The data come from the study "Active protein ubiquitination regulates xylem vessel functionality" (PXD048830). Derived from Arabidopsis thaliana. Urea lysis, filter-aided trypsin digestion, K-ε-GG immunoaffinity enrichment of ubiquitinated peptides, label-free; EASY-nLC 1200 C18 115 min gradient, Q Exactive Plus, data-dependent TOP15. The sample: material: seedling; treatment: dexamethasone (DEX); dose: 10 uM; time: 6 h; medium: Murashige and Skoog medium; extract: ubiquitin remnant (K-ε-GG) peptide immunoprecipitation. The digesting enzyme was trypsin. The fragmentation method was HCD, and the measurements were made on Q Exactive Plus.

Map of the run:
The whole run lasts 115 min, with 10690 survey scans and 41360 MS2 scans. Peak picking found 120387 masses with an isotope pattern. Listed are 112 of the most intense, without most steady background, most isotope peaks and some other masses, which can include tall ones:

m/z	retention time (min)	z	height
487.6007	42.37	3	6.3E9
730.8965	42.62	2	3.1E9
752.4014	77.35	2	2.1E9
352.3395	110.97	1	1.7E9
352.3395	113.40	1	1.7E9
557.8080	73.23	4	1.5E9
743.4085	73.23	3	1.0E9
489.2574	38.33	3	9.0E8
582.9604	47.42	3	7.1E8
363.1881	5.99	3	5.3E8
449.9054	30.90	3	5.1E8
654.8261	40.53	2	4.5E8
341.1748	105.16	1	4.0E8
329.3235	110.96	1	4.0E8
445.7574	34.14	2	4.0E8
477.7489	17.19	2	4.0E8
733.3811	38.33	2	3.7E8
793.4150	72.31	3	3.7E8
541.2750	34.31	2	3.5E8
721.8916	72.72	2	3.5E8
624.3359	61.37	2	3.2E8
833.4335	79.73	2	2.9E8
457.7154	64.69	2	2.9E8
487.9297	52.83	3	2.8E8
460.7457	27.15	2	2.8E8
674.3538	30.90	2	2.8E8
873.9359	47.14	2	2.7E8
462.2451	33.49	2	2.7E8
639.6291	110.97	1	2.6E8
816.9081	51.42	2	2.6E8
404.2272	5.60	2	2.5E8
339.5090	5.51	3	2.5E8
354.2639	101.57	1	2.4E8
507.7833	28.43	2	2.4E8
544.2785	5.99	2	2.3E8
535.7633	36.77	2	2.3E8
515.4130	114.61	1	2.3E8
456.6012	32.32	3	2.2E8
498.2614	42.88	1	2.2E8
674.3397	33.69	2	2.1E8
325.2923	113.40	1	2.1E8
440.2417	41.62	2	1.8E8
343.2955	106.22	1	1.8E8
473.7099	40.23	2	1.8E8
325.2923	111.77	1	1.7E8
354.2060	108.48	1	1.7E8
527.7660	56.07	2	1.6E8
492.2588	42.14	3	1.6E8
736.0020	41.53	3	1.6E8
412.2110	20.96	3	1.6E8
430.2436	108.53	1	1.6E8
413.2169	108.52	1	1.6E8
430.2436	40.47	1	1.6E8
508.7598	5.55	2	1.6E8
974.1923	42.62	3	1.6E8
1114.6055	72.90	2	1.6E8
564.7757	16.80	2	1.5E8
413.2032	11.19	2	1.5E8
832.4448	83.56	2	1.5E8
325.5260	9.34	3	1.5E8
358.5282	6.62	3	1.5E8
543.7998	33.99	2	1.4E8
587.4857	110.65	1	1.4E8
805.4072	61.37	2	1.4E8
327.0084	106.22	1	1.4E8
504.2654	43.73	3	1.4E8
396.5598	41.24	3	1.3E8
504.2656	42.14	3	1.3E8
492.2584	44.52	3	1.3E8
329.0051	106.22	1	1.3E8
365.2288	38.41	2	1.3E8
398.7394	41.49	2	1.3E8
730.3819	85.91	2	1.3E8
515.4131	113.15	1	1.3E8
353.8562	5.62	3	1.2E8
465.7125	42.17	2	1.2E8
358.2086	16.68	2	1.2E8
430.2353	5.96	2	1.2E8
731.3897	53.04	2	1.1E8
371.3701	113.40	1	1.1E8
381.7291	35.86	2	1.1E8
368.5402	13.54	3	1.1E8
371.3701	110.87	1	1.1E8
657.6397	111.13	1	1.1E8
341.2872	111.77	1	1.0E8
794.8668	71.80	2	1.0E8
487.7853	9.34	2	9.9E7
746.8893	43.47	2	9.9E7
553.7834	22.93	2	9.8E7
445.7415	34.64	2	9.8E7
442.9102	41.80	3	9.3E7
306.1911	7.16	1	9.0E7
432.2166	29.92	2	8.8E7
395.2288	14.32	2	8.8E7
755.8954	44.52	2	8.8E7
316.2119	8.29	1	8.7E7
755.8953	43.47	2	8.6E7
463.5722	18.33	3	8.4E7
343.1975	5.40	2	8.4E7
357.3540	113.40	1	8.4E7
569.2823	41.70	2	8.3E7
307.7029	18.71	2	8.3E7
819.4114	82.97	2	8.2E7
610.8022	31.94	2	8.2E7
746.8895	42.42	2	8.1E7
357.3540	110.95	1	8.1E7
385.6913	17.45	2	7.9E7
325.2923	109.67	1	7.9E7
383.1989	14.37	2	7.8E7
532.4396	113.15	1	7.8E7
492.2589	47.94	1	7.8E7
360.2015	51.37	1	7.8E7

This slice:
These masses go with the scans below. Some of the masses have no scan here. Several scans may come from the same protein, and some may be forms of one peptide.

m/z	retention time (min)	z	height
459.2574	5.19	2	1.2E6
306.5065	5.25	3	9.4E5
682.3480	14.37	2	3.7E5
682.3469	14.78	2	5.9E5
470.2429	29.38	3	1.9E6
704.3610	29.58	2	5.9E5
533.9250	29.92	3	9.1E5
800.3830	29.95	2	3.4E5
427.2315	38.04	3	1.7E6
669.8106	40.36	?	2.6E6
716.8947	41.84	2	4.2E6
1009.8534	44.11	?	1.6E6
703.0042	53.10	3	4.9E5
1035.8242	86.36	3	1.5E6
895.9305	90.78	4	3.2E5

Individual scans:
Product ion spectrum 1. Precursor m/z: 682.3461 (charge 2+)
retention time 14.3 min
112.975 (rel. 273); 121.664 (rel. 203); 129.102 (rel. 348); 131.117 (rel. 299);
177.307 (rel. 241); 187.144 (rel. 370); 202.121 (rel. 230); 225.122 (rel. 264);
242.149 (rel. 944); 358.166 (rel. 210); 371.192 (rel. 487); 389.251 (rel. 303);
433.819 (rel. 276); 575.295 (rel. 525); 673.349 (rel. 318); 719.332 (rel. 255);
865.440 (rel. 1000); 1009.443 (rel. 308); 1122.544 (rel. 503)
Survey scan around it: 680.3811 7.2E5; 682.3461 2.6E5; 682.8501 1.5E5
Peak assignments:
| m/z | ion |
|---|---|
| 389.251 | y2 +K[GG]K |
| 865.440 | y6 |
| 1122.544 | y8 +EQ |
| 242.149 | b2 +LQ |
| 371.192 | b3 +E |
| 129.102 | y1-H2O |
| 225.122 | b2-NH3 |
| 719.332 | internal PTYDK[GG] |
Possible sequences:
- LQEQPTYDK[GG]K: 0.90
Protein: Translationally-controlled tumor protein 1 (TCTP1, P31265)

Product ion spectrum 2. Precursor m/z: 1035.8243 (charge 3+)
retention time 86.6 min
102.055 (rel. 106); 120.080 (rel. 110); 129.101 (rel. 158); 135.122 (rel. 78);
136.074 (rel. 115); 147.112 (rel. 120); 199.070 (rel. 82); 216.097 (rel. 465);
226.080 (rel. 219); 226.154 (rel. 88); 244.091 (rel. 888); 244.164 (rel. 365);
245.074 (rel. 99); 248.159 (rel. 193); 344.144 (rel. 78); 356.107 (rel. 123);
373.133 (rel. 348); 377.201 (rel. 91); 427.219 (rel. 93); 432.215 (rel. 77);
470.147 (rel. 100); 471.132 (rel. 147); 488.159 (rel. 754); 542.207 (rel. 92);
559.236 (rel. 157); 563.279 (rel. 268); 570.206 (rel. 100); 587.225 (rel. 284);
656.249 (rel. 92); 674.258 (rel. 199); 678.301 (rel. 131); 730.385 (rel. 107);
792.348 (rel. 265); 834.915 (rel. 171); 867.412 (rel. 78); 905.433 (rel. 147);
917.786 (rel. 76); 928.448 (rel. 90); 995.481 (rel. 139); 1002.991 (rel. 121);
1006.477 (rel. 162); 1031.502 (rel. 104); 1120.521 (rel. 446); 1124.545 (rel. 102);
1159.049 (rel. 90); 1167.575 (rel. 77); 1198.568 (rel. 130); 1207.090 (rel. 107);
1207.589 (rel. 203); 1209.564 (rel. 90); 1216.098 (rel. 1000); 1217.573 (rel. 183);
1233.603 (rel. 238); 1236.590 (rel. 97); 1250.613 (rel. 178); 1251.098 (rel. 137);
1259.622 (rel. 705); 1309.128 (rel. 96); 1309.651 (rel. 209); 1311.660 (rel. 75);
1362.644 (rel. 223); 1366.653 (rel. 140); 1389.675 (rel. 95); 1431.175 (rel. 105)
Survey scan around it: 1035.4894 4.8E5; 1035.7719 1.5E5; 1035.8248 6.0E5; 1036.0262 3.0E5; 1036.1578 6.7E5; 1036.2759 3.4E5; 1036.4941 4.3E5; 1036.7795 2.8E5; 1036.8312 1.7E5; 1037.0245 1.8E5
Peak assignments:
| m/z | ion |
|---|---|
| 147.112 | y1 +K |
| 248.159 | y2 +T |
| 377.201 | y3 +E |
| 563.279 | y4 +W |
| 678.301 | y5 +D |
| 792.348 | y6 +N |
| 905.433 | y7 +L |
| 1006.477 | y8 +T |
| 1120.521 | y9 +N |
| 1233.603 | y10 +I |
| 1362.644 | y11 +E |
| 867.412 | y13++ +EK[GG] |
| 1002.991 | y16++ +GLT |
| 1167.575 | y19++ +SLE |
| 1216.098 | y20++ +P |
| 1259.622 | y21++ +S |
| 1366.653 | y23++ +DV |
| 1431.175 | y24++ +E |
| 244.091 | b2 +NE |
| 373.133 | b3 +E |
| 488.159 | b4 +D |
| 587.225 | b5 +V |
| 674.258 | b6 +S |
| 129.101 | y1-H2O |
| 1159.049 | y19-NH3++ |
| 1207.090 | y20-H2O++ |
| 1207.589 | y20-NH3++ |
| 1250.613 | y21-H2O++ |
| 1251.098 | y21-NH3++ |
| 226.080 | b2-H2O |
| 356.107 | b3-NH3 |
| 470.147 | b4-H2O |
| 471.132 | b4-NH3 |
| 570.206 | b5-NH3 |
| 656.249 | b6-H2O |
| 216.097 | a2 |
| 559.236 | a5 |
| 245.074 | internal ED |
| 344.144 | internal EDV |
| 427.219 | internal PSLE |
| 102.055 | immonium E |
Possible sequences:
- NEEDVSPSLEGLTEK[GG]EINTLNDWETK as its M+1 isotope: 0.99
Protein: Probable steroid-binding protein 3 (MP3, Q9SK39)

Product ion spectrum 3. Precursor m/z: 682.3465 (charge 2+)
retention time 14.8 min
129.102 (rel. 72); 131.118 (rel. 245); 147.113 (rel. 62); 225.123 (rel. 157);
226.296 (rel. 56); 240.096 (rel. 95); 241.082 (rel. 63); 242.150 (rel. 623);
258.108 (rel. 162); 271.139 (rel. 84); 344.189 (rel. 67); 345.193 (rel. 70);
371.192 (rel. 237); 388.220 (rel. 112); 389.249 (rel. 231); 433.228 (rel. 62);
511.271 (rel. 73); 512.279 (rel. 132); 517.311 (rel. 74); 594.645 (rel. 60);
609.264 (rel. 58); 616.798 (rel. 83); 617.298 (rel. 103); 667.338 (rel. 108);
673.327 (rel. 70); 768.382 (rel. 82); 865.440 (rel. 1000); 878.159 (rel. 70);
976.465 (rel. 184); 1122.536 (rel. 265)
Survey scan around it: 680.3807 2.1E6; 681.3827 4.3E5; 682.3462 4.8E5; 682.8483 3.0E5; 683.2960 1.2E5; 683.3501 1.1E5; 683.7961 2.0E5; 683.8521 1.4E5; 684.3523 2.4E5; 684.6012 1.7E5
Same precursor as scan 1. Recurring here: scan 1's b2, b3, y2, y6 and y8.
Peak assignments:
| m/z | ion |
|---|---|
| 147.113 | y1 +K |
| 389.249 | y2 +K[GG] |
| 667.338 | y4 +YD |
| 768.382 | y5 +T |
| 865.440 | y6 +P |
| 433.228 | y6++ |
| 1122.536 | y8 +EQ |
| 242.150 | b2 +LQ |
| 371.192 | b3 +E |
| 129.102 | y1-H2O |
| 976.465 | y7-NH3 |
| 616.798 | y9-H2O++ |
| 617.298 | y9-NH3++ |
| 225.123 | b2-NH3 |
| 240.096 | internal QE-H2O |
| 258.108 | internal QE |
Possible sequences:
- LQEQPTYDK[GG]K: 0.99
Protein: Translationally-controlled tumor protein 1 (TCTP1, P31265)

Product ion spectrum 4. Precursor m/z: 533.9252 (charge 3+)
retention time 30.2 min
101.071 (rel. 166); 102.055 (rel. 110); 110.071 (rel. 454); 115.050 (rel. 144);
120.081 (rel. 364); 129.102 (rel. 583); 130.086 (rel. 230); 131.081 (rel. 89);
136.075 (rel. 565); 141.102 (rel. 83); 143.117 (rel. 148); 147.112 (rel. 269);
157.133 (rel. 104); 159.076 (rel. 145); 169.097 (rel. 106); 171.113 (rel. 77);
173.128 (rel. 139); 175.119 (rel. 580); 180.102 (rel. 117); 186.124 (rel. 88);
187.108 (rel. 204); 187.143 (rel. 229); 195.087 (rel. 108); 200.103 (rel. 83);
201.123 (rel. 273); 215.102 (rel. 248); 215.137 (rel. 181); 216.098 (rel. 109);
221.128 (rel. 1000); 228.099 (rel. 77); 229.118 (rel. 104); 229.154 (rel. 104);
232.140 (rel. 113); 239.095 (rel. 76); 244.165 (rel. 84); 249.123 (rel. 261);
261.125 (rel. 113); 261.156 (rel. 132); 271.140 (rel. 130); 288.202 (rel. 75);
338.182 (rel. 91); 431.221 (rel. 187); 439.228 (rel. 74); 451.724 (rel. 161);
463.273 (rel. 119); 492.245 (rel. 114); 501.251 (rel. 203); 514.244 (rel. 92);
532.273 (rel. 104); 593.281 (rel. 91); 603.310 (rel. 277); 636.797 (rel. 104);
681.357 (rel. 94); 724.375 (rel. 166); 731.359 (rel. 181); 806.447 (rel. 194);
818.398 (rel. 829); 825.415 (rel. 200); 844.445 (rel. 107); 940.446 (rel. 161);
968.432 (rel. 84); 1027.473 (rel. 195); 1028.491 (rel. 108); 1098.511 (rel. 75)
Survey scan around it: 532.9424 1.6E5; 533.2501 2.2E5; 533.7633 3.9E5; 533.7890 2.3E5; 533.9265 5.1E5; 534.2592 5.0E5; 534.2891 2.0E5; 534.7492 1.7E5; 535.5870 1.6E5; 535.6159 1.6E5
Peak assignments:
| m/z | ion |
|---|---|
| 175.119 | y1 +R |
| 338.182 | y2 +Y |
| 439.228 | y3 +T |
| 681.357 | y4 +K[GG] |
| 825.415 | y6 +GS |
| 940.446 | y7 +D |
| 1027.473 | y8 +S |
| 514.244 | y8++ |
| 1098.511 | y9 +A |
| 593.281 | y10++ +S |
| 636.797 | y11++ +S |
| 215.102 | b2 +VD |
| 187.108 | a2 |
| 431.221 | internal SK[GG]T |
| 136.075 | immonium Y |
Possible sequences:
- VDLSSASDGSK[GG]TYR: 0.99
Protein: hypothetical protein (AT9943_LOCUS12701, A0A7G2EQ42)

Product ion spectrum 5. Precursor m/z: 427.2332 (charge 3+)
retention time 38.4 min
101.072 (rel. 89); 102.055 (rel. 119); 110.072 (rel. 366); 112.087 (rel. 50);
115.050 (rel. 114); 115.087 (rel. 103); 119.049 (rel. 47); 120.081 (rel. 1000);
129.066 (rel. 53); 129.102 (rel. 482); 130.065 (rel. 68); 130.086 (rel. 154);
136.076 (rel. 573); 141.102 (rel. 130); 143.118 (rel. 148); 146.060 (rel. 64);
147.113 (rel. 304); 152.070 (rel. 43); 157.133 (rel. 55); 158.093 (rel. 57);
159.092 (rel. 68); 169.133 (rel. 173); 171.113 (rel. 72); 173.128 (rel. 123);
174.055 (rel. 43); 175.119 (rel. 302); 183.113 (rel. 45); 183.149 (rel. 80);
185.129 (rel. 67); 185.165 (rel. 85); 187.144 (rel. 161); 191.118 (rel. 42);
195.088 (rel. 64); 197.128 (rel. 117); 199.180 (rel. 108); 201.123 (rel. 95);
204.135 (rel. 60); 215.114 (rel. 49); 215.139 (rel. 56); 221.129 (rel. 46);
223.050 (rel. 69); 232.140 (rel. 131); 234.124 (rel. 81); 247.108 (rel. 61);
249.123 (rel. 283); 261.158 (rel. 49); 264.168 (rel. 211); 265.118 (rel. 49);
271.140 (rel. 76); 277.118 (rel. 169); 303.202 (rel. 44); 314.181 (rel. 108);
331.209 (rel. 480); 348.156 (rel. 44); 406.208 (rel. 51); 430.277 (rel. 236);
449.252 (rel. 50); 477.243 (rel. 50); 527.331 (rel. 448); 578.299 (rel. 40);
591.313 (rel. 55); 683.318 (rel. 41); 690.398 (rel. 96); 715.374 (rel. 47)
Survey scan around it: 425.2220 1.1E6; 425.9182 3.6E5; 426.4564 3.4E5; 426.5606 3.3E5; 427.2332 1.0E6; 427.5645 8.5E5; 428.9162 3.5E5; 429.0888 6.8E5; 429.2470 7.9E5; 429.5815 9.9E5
Peak assignments:
| m/z | ion |
|---|---|
| 175.119 | y1 +R |
| 232.140 | y2 +G |
| 331.209 | y3 +V |
| 430.277 | y4 +V |
| 527.331 | y5 +P |
| 264.168 | y5++ |
| 690.398 | y6 +Y |
| 277.118 | b2 +FE |
| 348.156 | b3 +A |
| 158.093 | y1-NH3 |
| 215.114 | y2-NH3 |
| 314.181 | y3-NH3 |
| 249.123 | a2 |
| 169.133 | internal PV-CO |
| 197.128 | internal PV |
| 406.208 | internal K[GG]Y |
| 477.243 | internal AK[GG]Y |
| 102.055 | immonium E |
| 112.087 | immonium R-NH3 |
| 120.081 | immonium F |
| 136.076 | immonium Y |
Possible sequences:
- FEAK[GG]YPVVGR: 0.99
Protein: Probable steroid-binding protein 3 (MP3, Q9SK39)

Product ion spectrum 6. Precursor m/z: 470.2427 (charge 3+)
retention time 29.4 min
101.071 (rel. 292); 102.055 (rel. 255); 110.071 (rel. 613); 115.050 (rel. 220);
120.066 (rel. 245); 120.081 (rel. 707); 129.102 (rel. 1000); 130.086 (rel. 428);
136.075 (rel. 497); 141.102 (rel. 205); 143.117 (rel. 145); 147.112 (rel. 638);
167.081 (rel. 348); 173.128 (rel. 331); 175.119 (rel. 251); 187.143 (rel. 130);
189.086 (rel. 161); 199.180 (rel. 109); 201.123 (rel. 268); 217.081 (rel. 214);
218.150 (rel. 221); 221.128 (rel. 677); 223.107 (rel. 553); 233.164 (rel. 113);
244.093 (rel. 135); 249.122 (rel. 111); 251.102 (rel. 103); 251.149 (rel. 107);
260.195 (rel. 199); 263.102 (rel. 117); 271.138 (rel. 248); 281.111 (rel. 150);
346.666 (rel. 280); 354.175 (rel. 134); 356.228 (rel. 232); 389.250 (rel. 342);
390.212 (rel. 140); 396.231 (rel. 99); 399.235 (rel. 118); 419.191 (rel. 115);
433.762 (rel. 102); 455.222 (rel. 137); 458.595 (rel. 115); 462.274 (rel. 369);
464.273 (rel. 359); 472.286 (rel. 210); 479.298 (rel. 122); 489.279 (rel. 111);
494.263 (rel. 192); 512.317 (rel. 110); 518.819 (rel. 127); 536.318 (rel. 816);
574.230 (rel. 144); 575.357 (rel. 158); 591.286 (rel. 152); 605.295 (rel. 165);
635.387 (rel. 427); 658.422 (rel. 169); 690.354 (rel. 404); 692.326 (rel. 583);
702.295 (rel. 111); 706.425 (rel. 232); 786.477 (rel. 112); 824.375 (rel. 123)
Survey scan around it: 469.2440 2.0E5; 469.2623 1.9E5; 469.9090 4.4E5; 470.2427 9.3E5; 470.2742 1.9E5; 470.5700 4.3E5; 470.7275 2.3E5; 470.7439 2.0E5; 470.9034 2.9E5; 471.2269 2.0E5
Peak assignments:
| m/z | ion |
|---|---|
| 147.112 | y1 +K |
| 389.250 | y2 +K[GG] |
| 536.318 | y3 +F |
| 635.387 | y4 +V |
| 706.425 | y5 +A |
| 201.123 | b2 +LS |
| 574.230 | b5 +EED |
| 702.295 | b6 +Q |
| 129.102 | y1-H2O |
| 130.086 | y1-NH3 |
| 173.128 | a2 |
| 489.279 | internal VFK[GG] |
| 101.071 | immonium Q |
| 102.055 | immonium E |
| 120.081 | immonium F |
Possible sequences:
- LSEEDQAVFK[GG]K as its M+1 isotope: 0.99
Protein: Translationally-controlled tumor protein 1 (TCTP1, P31265)

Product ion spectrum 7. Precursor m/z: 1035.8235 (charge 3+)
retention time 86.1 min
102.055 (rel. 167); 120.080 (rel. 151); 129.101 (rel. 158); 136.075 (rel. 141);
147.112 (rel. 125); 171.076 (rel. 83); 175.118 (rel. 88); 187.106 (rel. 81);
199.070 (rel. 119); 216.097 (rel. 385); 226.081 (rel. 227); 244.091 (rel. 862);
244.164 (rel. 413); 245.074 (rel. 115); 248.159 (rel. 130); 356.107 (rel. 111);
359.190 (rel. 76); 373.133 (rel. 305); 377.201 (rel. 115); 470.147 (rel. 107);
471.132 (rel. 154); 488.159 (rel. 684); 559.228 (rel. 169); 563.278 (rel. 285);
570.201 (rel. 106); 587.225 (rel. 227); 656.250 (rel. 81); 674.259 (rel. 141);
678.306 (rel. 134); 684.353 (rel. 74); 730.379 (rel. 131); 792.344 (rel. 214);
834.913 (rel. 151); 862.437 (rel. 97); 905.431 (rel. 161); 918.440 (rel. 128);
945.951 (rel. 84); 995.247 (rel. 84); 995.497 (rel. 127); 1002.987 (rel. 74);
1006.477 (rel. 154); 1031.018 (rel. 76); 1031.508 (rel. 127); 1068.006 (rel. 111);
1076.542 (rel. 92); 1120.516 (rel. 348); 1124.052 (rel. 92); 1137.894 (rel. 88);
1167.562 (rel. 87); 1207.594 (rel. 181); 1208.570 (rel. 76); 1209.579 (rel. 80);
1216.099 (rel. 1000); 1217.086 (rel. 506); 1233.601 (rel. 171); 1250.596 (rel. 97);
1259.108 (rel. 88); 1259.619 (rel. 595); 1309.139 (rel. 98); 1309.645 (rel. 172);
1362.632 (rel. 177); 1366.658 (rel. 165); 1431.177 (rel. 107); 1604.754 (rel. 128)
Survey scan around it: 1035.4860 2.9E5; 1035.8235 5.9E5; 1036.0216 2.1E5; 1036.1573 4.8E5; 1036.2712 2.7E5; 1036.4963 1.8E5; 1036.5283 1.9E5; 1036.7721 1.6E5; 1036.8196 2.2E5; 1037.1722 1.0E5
Peak assignments:
| m/z | ion |
|---|---|
| 147.112 | y1 +K |
| 248.159 | y2 +T |
| 377.201 | y3 +E |
| 563.278 | y4 +W |
| 678.306 | y5 +D |
| 792.344 | y6 +N |
| 905.431 | y7 +L |
| 1006.477 | y8 +T |
| 1120.516 | y9 +N |
| 1233.601 | y10 +I |
| 1002.987 | y16++ |
| 1124.052 | y18++ +LE |
| 1167.562 | y19++ +S |
| 1216.099 | y20++ +P |
| 1259.619 | y21++ +S |
| 1309.139 | y22++ +V |
| 1366.658 | y23++ +D |
| 1431.177 | y24++ +E |
| 244.091 | b2 +NE |
| 373.133 | b3 +E |
| 488.159 | b4 +D |
| 587.225 | b5 +V |
| 674.259 | b6 +S |
| 129.101 | y1-H2O |
| 359.190 | y3-H2O |
| 1250.596 | y21-H2O++ |
| 226.081 | b2-H2O |
| 356.107 | b3-NH3 |
| 470.147 | b4-H2O |
| 471.132 | b4-NH3 |
| 570.201 | b5-NH3 |
| 656.250 | b6-H2O |
| 216.097 | a2 |
| 559.228 | a5 |
| 187.106 | internal VS |
| 245.074 | internal ED |
| 102.055 | immonium E |
| 1309.645 | y22++ M+1 |
Possible sequences:
- NEEDVSPSLEGLTEK[GG]EINTLNDWETK as its M+1 isotope: 0.99
Protein: Probable steroid-binding protein 3 (MP3, Q9SK39)

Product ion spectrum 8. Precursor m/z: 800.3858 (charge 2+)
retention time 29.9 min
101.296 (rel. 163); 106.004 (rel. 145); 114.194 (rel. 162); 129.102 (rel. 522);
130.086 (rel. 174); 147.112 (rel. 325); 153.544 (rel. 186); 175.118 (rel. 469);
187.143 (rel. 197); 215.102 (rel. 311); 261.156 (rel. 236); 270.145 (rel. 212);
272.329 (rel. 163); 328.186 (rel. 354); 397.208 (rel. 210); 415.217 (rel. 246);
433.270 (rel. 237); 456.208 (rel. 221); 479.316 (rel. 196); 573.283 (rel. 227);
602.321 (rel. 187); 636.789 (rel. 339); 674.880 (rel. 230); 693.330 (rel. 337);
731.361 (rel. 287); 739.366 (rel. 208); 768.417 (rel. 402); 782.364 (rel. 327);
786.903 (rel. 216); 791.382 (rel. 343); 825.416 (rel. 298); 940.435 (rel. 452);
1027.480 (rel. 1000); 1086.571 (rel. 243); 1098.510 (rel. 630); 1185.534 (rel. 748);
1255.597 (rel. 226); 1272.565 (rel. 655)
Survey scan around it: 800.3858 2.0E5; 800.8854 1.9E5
The same neutral mass as scan 4, at another charge and at about the same time. The peaks in common include that scan's b2, y1, y6, y7, y8, y9 and y11++.
Peak assignments:
| m/z | ion |
|---|---|
| 175.118 | y1 +R |
| 825.416 | y6 |
| 940.435 | y7 +D |
| 1027.480 | y8 +S |
| 1098.510 | y9 +A |
| 1185.534 | y10 +S |
| 1272.565 | y11 +S |
| 636.789 | y11++ |
| 693.330 | y12++ +L |
| 215.102 | b2 +VD |
| 328.186 | b3 +L |
| 415.217 | b4 +S |
| 573.283 | b6 +SA |
| 397.208 | b4-H2O |
| 791.382 | p-H2O++ |
Possible sequences:
- VDLSSASDGSK[GG]TYR: 0.99
Protein: hypothetical protein (AT9943_LOCUS12701, A0A7G2EQ42)

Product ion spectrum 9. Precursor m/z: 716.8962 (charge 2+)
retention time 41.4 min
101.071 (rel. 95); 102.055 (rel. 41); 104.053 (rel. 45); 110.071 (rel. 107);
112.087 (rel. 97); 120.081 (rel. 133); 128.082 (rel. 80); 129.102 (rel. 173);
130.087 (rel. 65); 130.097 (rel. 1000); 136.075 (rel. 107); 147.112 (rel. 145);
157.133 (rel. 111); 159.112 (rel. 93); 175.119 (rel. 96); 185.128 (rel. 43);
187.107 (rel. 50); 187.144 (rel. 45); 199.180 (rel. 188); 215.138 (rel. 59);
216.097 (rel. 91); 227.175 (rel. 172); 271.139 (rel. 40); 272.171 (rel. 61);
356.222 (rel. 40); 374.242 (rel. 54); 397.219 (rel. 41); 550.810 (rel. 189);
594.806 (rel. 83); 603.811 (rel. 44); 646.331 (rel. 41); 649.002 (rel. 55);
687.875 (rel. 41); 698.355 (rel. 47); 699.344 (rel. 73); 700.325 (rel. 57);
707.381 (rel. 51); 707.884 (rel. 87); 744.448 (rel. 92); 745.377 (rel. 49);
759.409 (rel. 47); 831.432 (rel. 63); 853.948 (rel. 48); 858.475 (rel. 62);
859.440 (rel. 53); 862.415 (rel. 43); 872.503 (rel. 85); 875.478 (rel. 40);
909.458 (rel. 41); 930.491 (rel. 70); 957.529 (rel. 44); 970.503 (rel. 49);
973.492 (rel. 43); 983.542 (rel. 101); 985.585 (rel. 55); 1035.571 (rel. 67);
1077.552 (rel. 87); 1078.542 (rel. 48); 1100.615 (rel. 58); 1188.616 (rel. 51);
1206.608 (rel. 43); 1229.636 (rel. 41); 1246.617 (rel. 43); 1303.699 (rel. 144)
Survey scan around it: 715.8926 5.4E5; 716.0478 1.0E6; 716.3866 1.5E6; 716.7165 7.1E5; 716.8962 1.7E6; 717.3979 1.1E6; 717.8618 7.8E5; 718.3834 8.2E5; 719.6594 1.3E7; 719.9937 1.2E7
Peak assignments:
| m/z | ion |
|---|---|
| 147.112 | y1 +K |
| 831.432 | y7 |
| 930.491 | y8 +V |
| 1077.552 | y9 +F |
| 1206.608 | y10 +E |
| 603.811 | y10++ |
| 227.175 | b2 +LL |
| 356.222 | b3 +E |
| 1100.615 | b9 |
| 550.810 | b9++ |
| 129.102 | y1-H2O |
| 130.087 | y1-NH3 |
| 1188.616 | y10-H2O |
| 594.806 | y10-H2O++ |
| 199.180 | a2 |
| 707.884 | p-H2O++ |
| 101.071 | immonium Q |
| 102.055 | immonium E |
| 120.081 | immonium F |
Possible sequences:
- LLEFVGQK[GG]AADK: 0.65
Protein: hypothetical protein (AT9943_LOCUS12701, A0A7G2EQ42), if the peptide is right

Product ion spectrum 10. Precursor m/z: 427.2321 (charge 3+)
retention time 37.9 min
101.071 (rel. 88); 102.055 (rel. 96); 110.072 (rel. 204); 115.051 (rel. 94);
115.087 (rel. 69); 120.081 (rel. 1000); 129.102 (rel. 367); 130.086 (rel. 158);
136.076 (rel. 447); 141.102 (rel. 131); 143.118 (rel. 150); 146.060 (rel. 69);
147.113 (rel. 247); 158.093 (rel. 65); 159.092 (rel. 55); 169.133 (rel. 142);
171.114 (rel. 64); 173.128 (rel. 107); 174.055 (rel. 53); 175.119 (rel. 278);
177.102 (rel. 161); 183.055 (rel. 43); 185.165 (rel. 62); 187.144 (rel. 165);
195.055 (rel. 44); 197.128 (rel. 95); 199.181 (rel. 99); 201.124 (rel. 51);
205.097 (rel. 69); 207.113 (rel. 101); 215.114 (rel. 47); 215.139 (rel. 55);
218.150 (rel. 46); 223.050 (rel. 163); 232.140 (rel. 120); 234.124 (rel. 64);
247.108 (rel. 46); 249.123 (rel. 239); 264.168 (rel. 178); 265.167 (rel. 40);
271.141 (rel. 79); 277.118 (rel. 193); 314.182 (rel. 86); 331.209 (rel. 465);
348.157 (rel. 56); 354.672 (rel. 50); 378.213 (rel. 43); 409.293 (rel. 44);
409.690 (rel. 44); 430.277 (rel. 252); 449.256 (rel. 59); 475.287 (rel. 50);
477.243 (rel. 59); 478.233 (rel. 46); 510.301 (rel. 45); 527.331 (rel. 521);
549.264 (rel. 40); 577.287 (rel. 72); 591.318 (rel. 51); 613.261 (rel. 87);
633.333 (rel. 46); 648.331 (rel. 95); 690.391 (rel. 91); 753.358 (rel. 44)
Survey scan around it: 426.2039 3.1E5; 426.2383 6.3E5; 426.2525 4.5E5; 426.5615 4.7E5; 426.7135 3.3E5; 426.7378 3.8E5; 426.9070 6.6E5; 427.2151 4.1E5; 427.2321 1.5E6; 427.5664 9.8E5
Same precursor as scan 5. The peaks in common include scan 5's b3, y1, y2, y3, y4, y5, y5++ and y6.
Peak assignments:
| m/z | ion |
|---|---|
| 175.119 | y1 +R |
| 232.140 | y2 +G |
| 331.209 | y3 +V |
| 430.277 | y4 +V |
| 527.331 | y5 +P |
| 264.168 | y5++ |
| 690.391 | y6 +Y |
| 277.118 | b2 +FE |
| 348.157 | b3 +A |
| 753.358 | b5 +K[GG]Y |
| 158.093 | y1-NH3 |
| 215.114 | y2-NH3 |
| 314.182 | y3-NH3 |
| 510.301 | y5-NH3 |
| 249.123 | a2 |
| 169.133 | internal PV-CO |
| 197.128 | internal PV |
| 477.243 | internal AK[GG]Y |
| 102.055 | immonium E |
| 120.081 | immonium F |
| 136.076 | immonium Y |
Possible sequences:
- FEAK[GG]YPVVGR: 0.99
Protein: Probable steroid-binding protein 3 (MP3, Q9SK39)

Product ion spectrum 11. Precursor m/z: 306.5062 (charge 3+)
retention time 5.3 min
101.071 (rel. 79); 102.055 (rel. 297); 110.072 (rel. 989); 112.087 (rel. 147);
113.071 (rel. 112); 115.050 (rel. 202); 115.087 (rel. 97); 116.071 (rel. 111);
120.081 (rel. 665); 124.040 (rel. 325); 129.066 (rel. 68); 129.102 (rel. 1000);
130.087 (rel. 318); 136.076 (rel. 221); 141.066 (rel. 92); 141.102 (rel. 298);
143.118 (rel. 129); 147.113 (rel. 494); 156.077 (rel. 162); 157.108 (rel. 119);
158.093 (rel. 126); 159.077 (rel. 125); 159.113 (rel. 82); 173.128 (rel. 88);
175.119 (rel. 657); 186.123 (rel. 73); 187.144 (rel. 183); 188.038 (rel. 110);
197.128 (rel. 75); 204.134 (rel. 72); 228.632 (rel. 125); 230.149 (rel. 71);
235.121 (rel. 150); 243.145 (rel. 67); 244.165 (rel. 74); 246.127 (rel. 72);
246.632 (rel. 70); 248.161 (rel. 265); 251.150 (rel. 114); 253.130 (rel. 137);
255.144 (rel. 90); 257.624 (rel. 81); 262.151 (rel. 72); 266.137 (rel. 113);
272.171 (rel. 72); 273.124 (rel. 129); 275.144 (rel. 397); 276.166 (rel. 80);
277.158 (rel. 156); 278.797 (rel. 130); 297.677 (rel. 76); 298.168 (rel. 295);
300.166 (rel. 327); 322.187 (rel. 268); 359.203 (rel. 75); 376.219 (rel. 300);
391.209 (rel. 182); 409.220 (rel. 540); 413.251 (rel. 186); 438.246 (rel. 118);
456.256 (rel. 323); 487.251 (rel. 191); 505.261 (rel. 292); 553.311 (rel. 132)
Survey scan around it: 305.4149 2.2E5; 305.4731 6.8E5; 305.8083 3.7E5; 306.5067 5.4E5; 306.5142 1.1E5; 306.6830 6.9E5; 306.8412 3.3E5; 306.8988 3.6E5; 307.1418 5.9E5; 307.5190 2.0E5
Peak assignments:
| m/z | ion |
|---|---|
| 147.113 | y1 +K |
| 248.161 | y2 +T |
| 376.219 | y4 +GA |
| 505.261 | y5 +E |
| 300.166 | b2 +K[GG]G |
| 413.251 | b3 +I |
| 129.102 | y1-H2O |
| 130.087 | y1-NH3 |
| 230.149 | y2-H2O |
| 116.071 | y2-NH3++ |
| 487.251 | y5-H2O |
| 272.171 | a2 |
| 102.055 | immonium E |
Possible sequences:
- K[GG]GIEGATK: 0.99
Protein: Translationally-controlled tumor protein 1 (TCTP1, P31265)

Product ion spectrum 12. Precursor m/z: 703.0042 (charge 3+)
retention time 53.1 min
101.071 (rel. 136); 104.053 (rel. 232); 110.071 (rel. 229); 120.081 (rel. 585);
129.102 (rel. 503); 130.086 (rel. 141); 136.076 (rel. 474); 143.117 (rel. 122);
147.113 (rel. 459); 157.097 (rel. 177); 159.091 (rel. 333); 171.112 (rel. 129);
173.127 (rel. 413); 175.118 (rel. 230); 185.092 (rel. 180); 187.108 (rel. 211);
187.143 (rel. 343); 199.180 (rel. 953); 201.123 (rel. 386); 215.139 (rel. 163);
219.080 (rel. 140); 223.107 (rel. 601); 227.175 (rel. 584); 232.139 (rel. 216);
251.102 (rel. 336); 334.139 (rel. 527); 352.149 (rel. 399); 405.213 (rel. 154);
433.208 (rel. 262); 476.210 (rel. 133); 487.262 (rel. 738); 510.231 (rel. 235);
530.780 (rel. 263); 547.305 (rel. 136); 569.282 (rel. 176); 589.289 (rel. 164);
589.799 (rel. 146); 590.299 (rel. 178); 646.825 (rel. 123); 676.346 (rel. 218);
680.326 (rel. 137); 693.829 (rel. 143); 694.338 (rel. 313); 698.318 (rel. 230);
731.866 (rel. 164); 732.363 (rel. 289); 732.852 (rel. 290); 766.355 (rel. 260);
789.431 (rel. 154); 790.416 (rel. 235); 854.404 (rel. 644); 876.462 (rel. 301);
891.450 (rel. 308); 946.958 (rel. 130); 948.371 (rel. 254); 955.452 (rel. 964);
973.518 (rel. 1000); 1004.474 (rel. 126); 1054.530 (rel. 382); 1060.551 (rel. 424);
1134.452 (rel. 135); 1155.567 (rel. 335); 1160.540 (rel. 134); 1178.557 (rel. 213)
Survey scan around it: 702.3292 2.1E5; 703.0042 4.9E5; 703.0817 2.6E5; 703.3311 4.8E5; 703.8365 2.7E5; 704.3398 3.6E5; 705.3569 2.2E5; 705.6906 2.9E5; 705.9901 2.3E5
Peak assignments:
| m/z | ion |
|---|---|
| 147.113 | y1 +K |
| 547.305 | y5 |
| 676.346 | y6 +E |
| 789.431 | y7 +L |
| 876.462 | y8 +S |
| 973.518 | y9 +P |
| 487.262 | y9++ |
| 1060.551 | y10 +S |
| 530.780 | y10++ |
| 219.080 | b2 +MS |
| 948.371 | b7 |
| 1134.452 | b9 +VS |
| 129.102 | y1-H2O |
| 130.086 | y1-NH3 |
| 693.829 | y13-NH3++ |
| 104.053 | immonium M |
Possible sequences:
- MSK[GG]NEEDVSPSLEGLTEK: 0.90
Protein: Probable steroid-binding protein 3 (MP3, Q9SK39)
Likely co-fragmented peptide: SYTVTGVEM[Oxidation]FQK, 2+, precursor 703.34. Ions: b2 251.102, b3 352.149, y5 698.318, y7 854.404, y8 955.452, y10 1155.567

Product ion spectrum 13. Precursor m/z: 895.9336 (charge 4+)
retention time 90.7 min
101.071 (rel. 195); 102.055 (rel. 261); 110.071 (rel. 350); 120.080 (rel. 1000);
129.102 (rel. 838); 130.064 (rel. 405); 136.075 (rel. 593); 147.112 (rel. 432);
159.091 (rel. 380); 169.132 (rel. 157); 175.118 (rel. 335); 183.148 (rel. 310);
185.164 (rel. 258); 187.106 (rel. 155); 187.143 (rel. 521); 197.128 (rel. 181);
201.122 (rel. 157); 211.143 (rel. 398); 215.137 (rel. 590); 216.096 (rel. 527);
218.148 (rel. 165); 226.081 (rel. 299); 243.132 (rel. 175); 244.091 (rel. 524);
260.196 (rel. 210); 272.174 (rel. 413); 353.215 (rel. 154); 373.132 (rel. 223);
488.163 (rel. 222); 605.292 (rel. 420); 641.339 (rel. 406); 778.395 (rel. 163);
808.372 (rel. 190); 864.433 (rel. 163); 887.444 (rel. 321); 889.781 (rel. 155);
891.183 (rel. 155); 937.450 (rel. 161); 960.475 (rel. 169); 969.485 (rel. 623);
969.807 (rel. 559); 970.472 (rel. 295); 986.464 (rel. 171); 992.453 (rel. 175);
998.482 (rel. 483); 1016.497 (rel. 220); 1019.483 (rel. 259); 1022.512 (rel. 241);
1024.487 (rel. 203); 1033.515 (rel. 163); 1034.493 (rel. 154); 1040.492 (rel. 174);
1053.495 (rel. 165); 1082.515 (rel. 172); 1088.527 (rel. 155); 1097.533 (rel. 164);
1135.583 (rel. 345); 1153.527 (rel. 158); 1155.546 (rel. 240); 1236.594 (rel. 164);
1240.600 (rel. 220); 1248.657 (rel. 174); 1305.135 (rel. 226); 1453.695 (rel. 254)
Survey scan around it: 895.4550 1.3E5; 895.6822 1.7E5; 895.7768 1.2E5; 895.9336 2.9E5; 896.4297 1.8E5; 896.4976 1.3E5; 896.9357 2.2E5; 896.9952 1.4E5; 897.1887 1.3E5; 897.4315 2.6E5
Peak assignments:
| m/z | ion |
|---|---|
| 147.112 | y1 +K |
| 218.148 | y2 +A |
| 1153.527 | y9 |
| 1155.546 | y18++ |
| 1240.600 | y20++ +GL |
| 1305.135 | y21++ +E |
| 1453.695 | y24++ +PSL |
| 969.485 | y24+++ |
| 998.482 | y25+++ +S |
| 244.091 | b2 +NE |
| 373.132 | b3 +E |
| 488.163 | b4 +D |
| 129.102 | y1-H2O |
| 201.122 | y2-NH3 |
| 226.081 | b2-H2O |
| 216.096 | a2 |
| 891.183 | p-H2O++++ |
| 102.055 | immonium E |
| 120.080 | immonium F |
| 159.091 | immonium W |
Possible sequences:
- NEEDVSPSLEGLTEK[GG]EINTLNDWETKFEAK as its M+1 isotope: 0.55
- NEEDVSPSLEGLTEKEINTLNDWETK[GG]FEAK as its M+1 isotope: 0.35
Protein: Probable steroid-binding protein 3 (MP3, Q9SK39)

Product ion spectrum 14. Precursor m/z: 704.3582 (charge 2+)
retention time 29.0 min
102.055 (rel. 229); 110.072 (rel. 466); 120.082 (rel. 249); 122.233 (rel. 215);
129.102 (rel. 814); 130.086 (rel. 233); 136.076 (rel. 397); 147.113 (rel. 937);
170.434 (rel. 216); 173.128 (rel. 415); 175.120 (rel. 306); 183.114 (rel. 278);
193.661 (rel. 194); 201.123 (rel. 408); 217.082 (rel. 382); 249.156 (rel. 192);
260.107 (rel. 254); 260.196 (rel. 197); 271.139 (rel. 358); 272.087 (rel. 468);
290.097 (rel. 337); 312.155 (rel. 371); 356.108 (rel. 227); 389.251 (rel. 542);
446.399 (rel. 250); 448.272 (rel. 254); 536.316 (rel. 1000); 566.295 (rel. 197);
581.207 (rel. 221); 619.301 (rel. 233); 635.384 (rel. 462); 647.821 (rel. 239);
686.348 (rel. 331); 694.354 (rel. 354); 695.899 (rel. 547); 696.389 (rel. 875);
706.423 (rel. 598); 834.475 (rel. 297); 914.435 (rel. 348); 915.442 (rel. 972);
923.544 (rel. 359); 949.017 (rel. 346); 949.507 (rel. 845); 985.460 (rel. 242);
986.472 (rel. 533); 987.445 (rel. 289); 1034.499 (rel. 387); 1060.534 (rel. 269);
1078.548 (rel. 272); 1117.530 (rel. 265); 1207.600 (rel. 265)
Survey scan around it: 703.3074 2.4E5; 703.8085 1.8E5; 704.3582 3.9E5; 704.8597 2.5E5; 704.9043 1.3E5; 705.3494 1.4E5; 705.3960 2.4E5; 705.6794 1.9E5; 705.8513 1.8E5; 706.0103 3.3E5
Peak assignments:
| m/z | ion |
|---|---|
| 147.113 | y1 +K |
| 389.251 | y2 +K[GG] |
| 536.316 | y3 +F |
| 635.384 | y4 +V |
| 706.423 | y5 +A |
| 834.475 | y6 +Q |
| 949.507 | y7 +D |
| 1078.548 | y8 +E |
| 1207.600 | y9 +E |
| 647.821 | y10++ +S |
| 201.123 | b2 +LS |
| 129.102 | y1-H2O |
| 130.086 | y1-NH3 |
| 1060.534 | y8-H2O |
| 183.114 | b2-H2O |
| 312.155 | b3-H2O |
| 173.128 | a2 |
| 102.055 | immonium E |
| 120.082 | immonium F |
Possible sequences:
- LSEEDQAVFK[GG]K: 0.99
Protein: Translationally-controlled tumor protein 1 (TCTP1, P31265)

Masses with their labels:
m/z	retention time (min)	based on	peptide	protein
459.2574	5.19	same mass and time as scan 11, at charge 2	K[GG]GIEGATK	TCTP1
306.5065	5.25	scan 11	K[GG]GIEGATK	TCTP1
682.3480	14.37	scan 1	LQEQPTYDK[GG]K	TCTP1
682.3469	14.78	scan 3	LQEQPTYDK[GG]K	TCTP1
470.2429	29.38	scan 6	LSEEDQAVFK[GG]K as its M+1 isotope	TCTP1
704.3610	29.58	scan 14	LSEEDQAVFK[GG]K	TCTP1
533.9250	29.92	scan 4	VDLSSASDGSK[GG]TYR	hypothetical protein (A0A7G2EQ42)
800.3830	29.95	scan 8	VDLSSASDGSK[GG]TYR	hypothetical protein (A0A7G2EQ42)
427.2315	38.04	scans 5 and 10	FEAK[GG]YPVVGR	MP3
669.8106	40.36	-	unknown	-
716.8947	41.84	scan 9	LLEFVGQK[GG]AADK (uncertain)	hypothetical protein (A0A7G2EQ42), if the peptide is right
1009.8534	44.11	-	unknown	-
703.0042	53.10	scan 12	MSK[GG]NEEDVSPSLEGLTEK	MP3
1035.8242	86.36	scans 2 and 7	NEEDVSPSLEGLTEK[GG]EINTLNDWETK as its M+1 isotope	MP3
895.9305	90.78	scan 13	NEEDVSPSLEGLTEK[GG]EINTLNDWETKFEAK as its M+1 isotope (site uncertain)	MP3

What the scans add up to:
- Scans 1, 3, 6, 11 and 14: 3 peptides of Translationally-controlled tumor protein 1 (TCTP1, P31265). These scans cover residues 76-85 and 102-119 of its 168 residues.
- Scans 2, 5, 7, 10, 12 and 13: 4 peptides of Probable steroid-binding protein 3 (MP3, Q9SK39). These scans cover residues 59-97 of its 100 residues.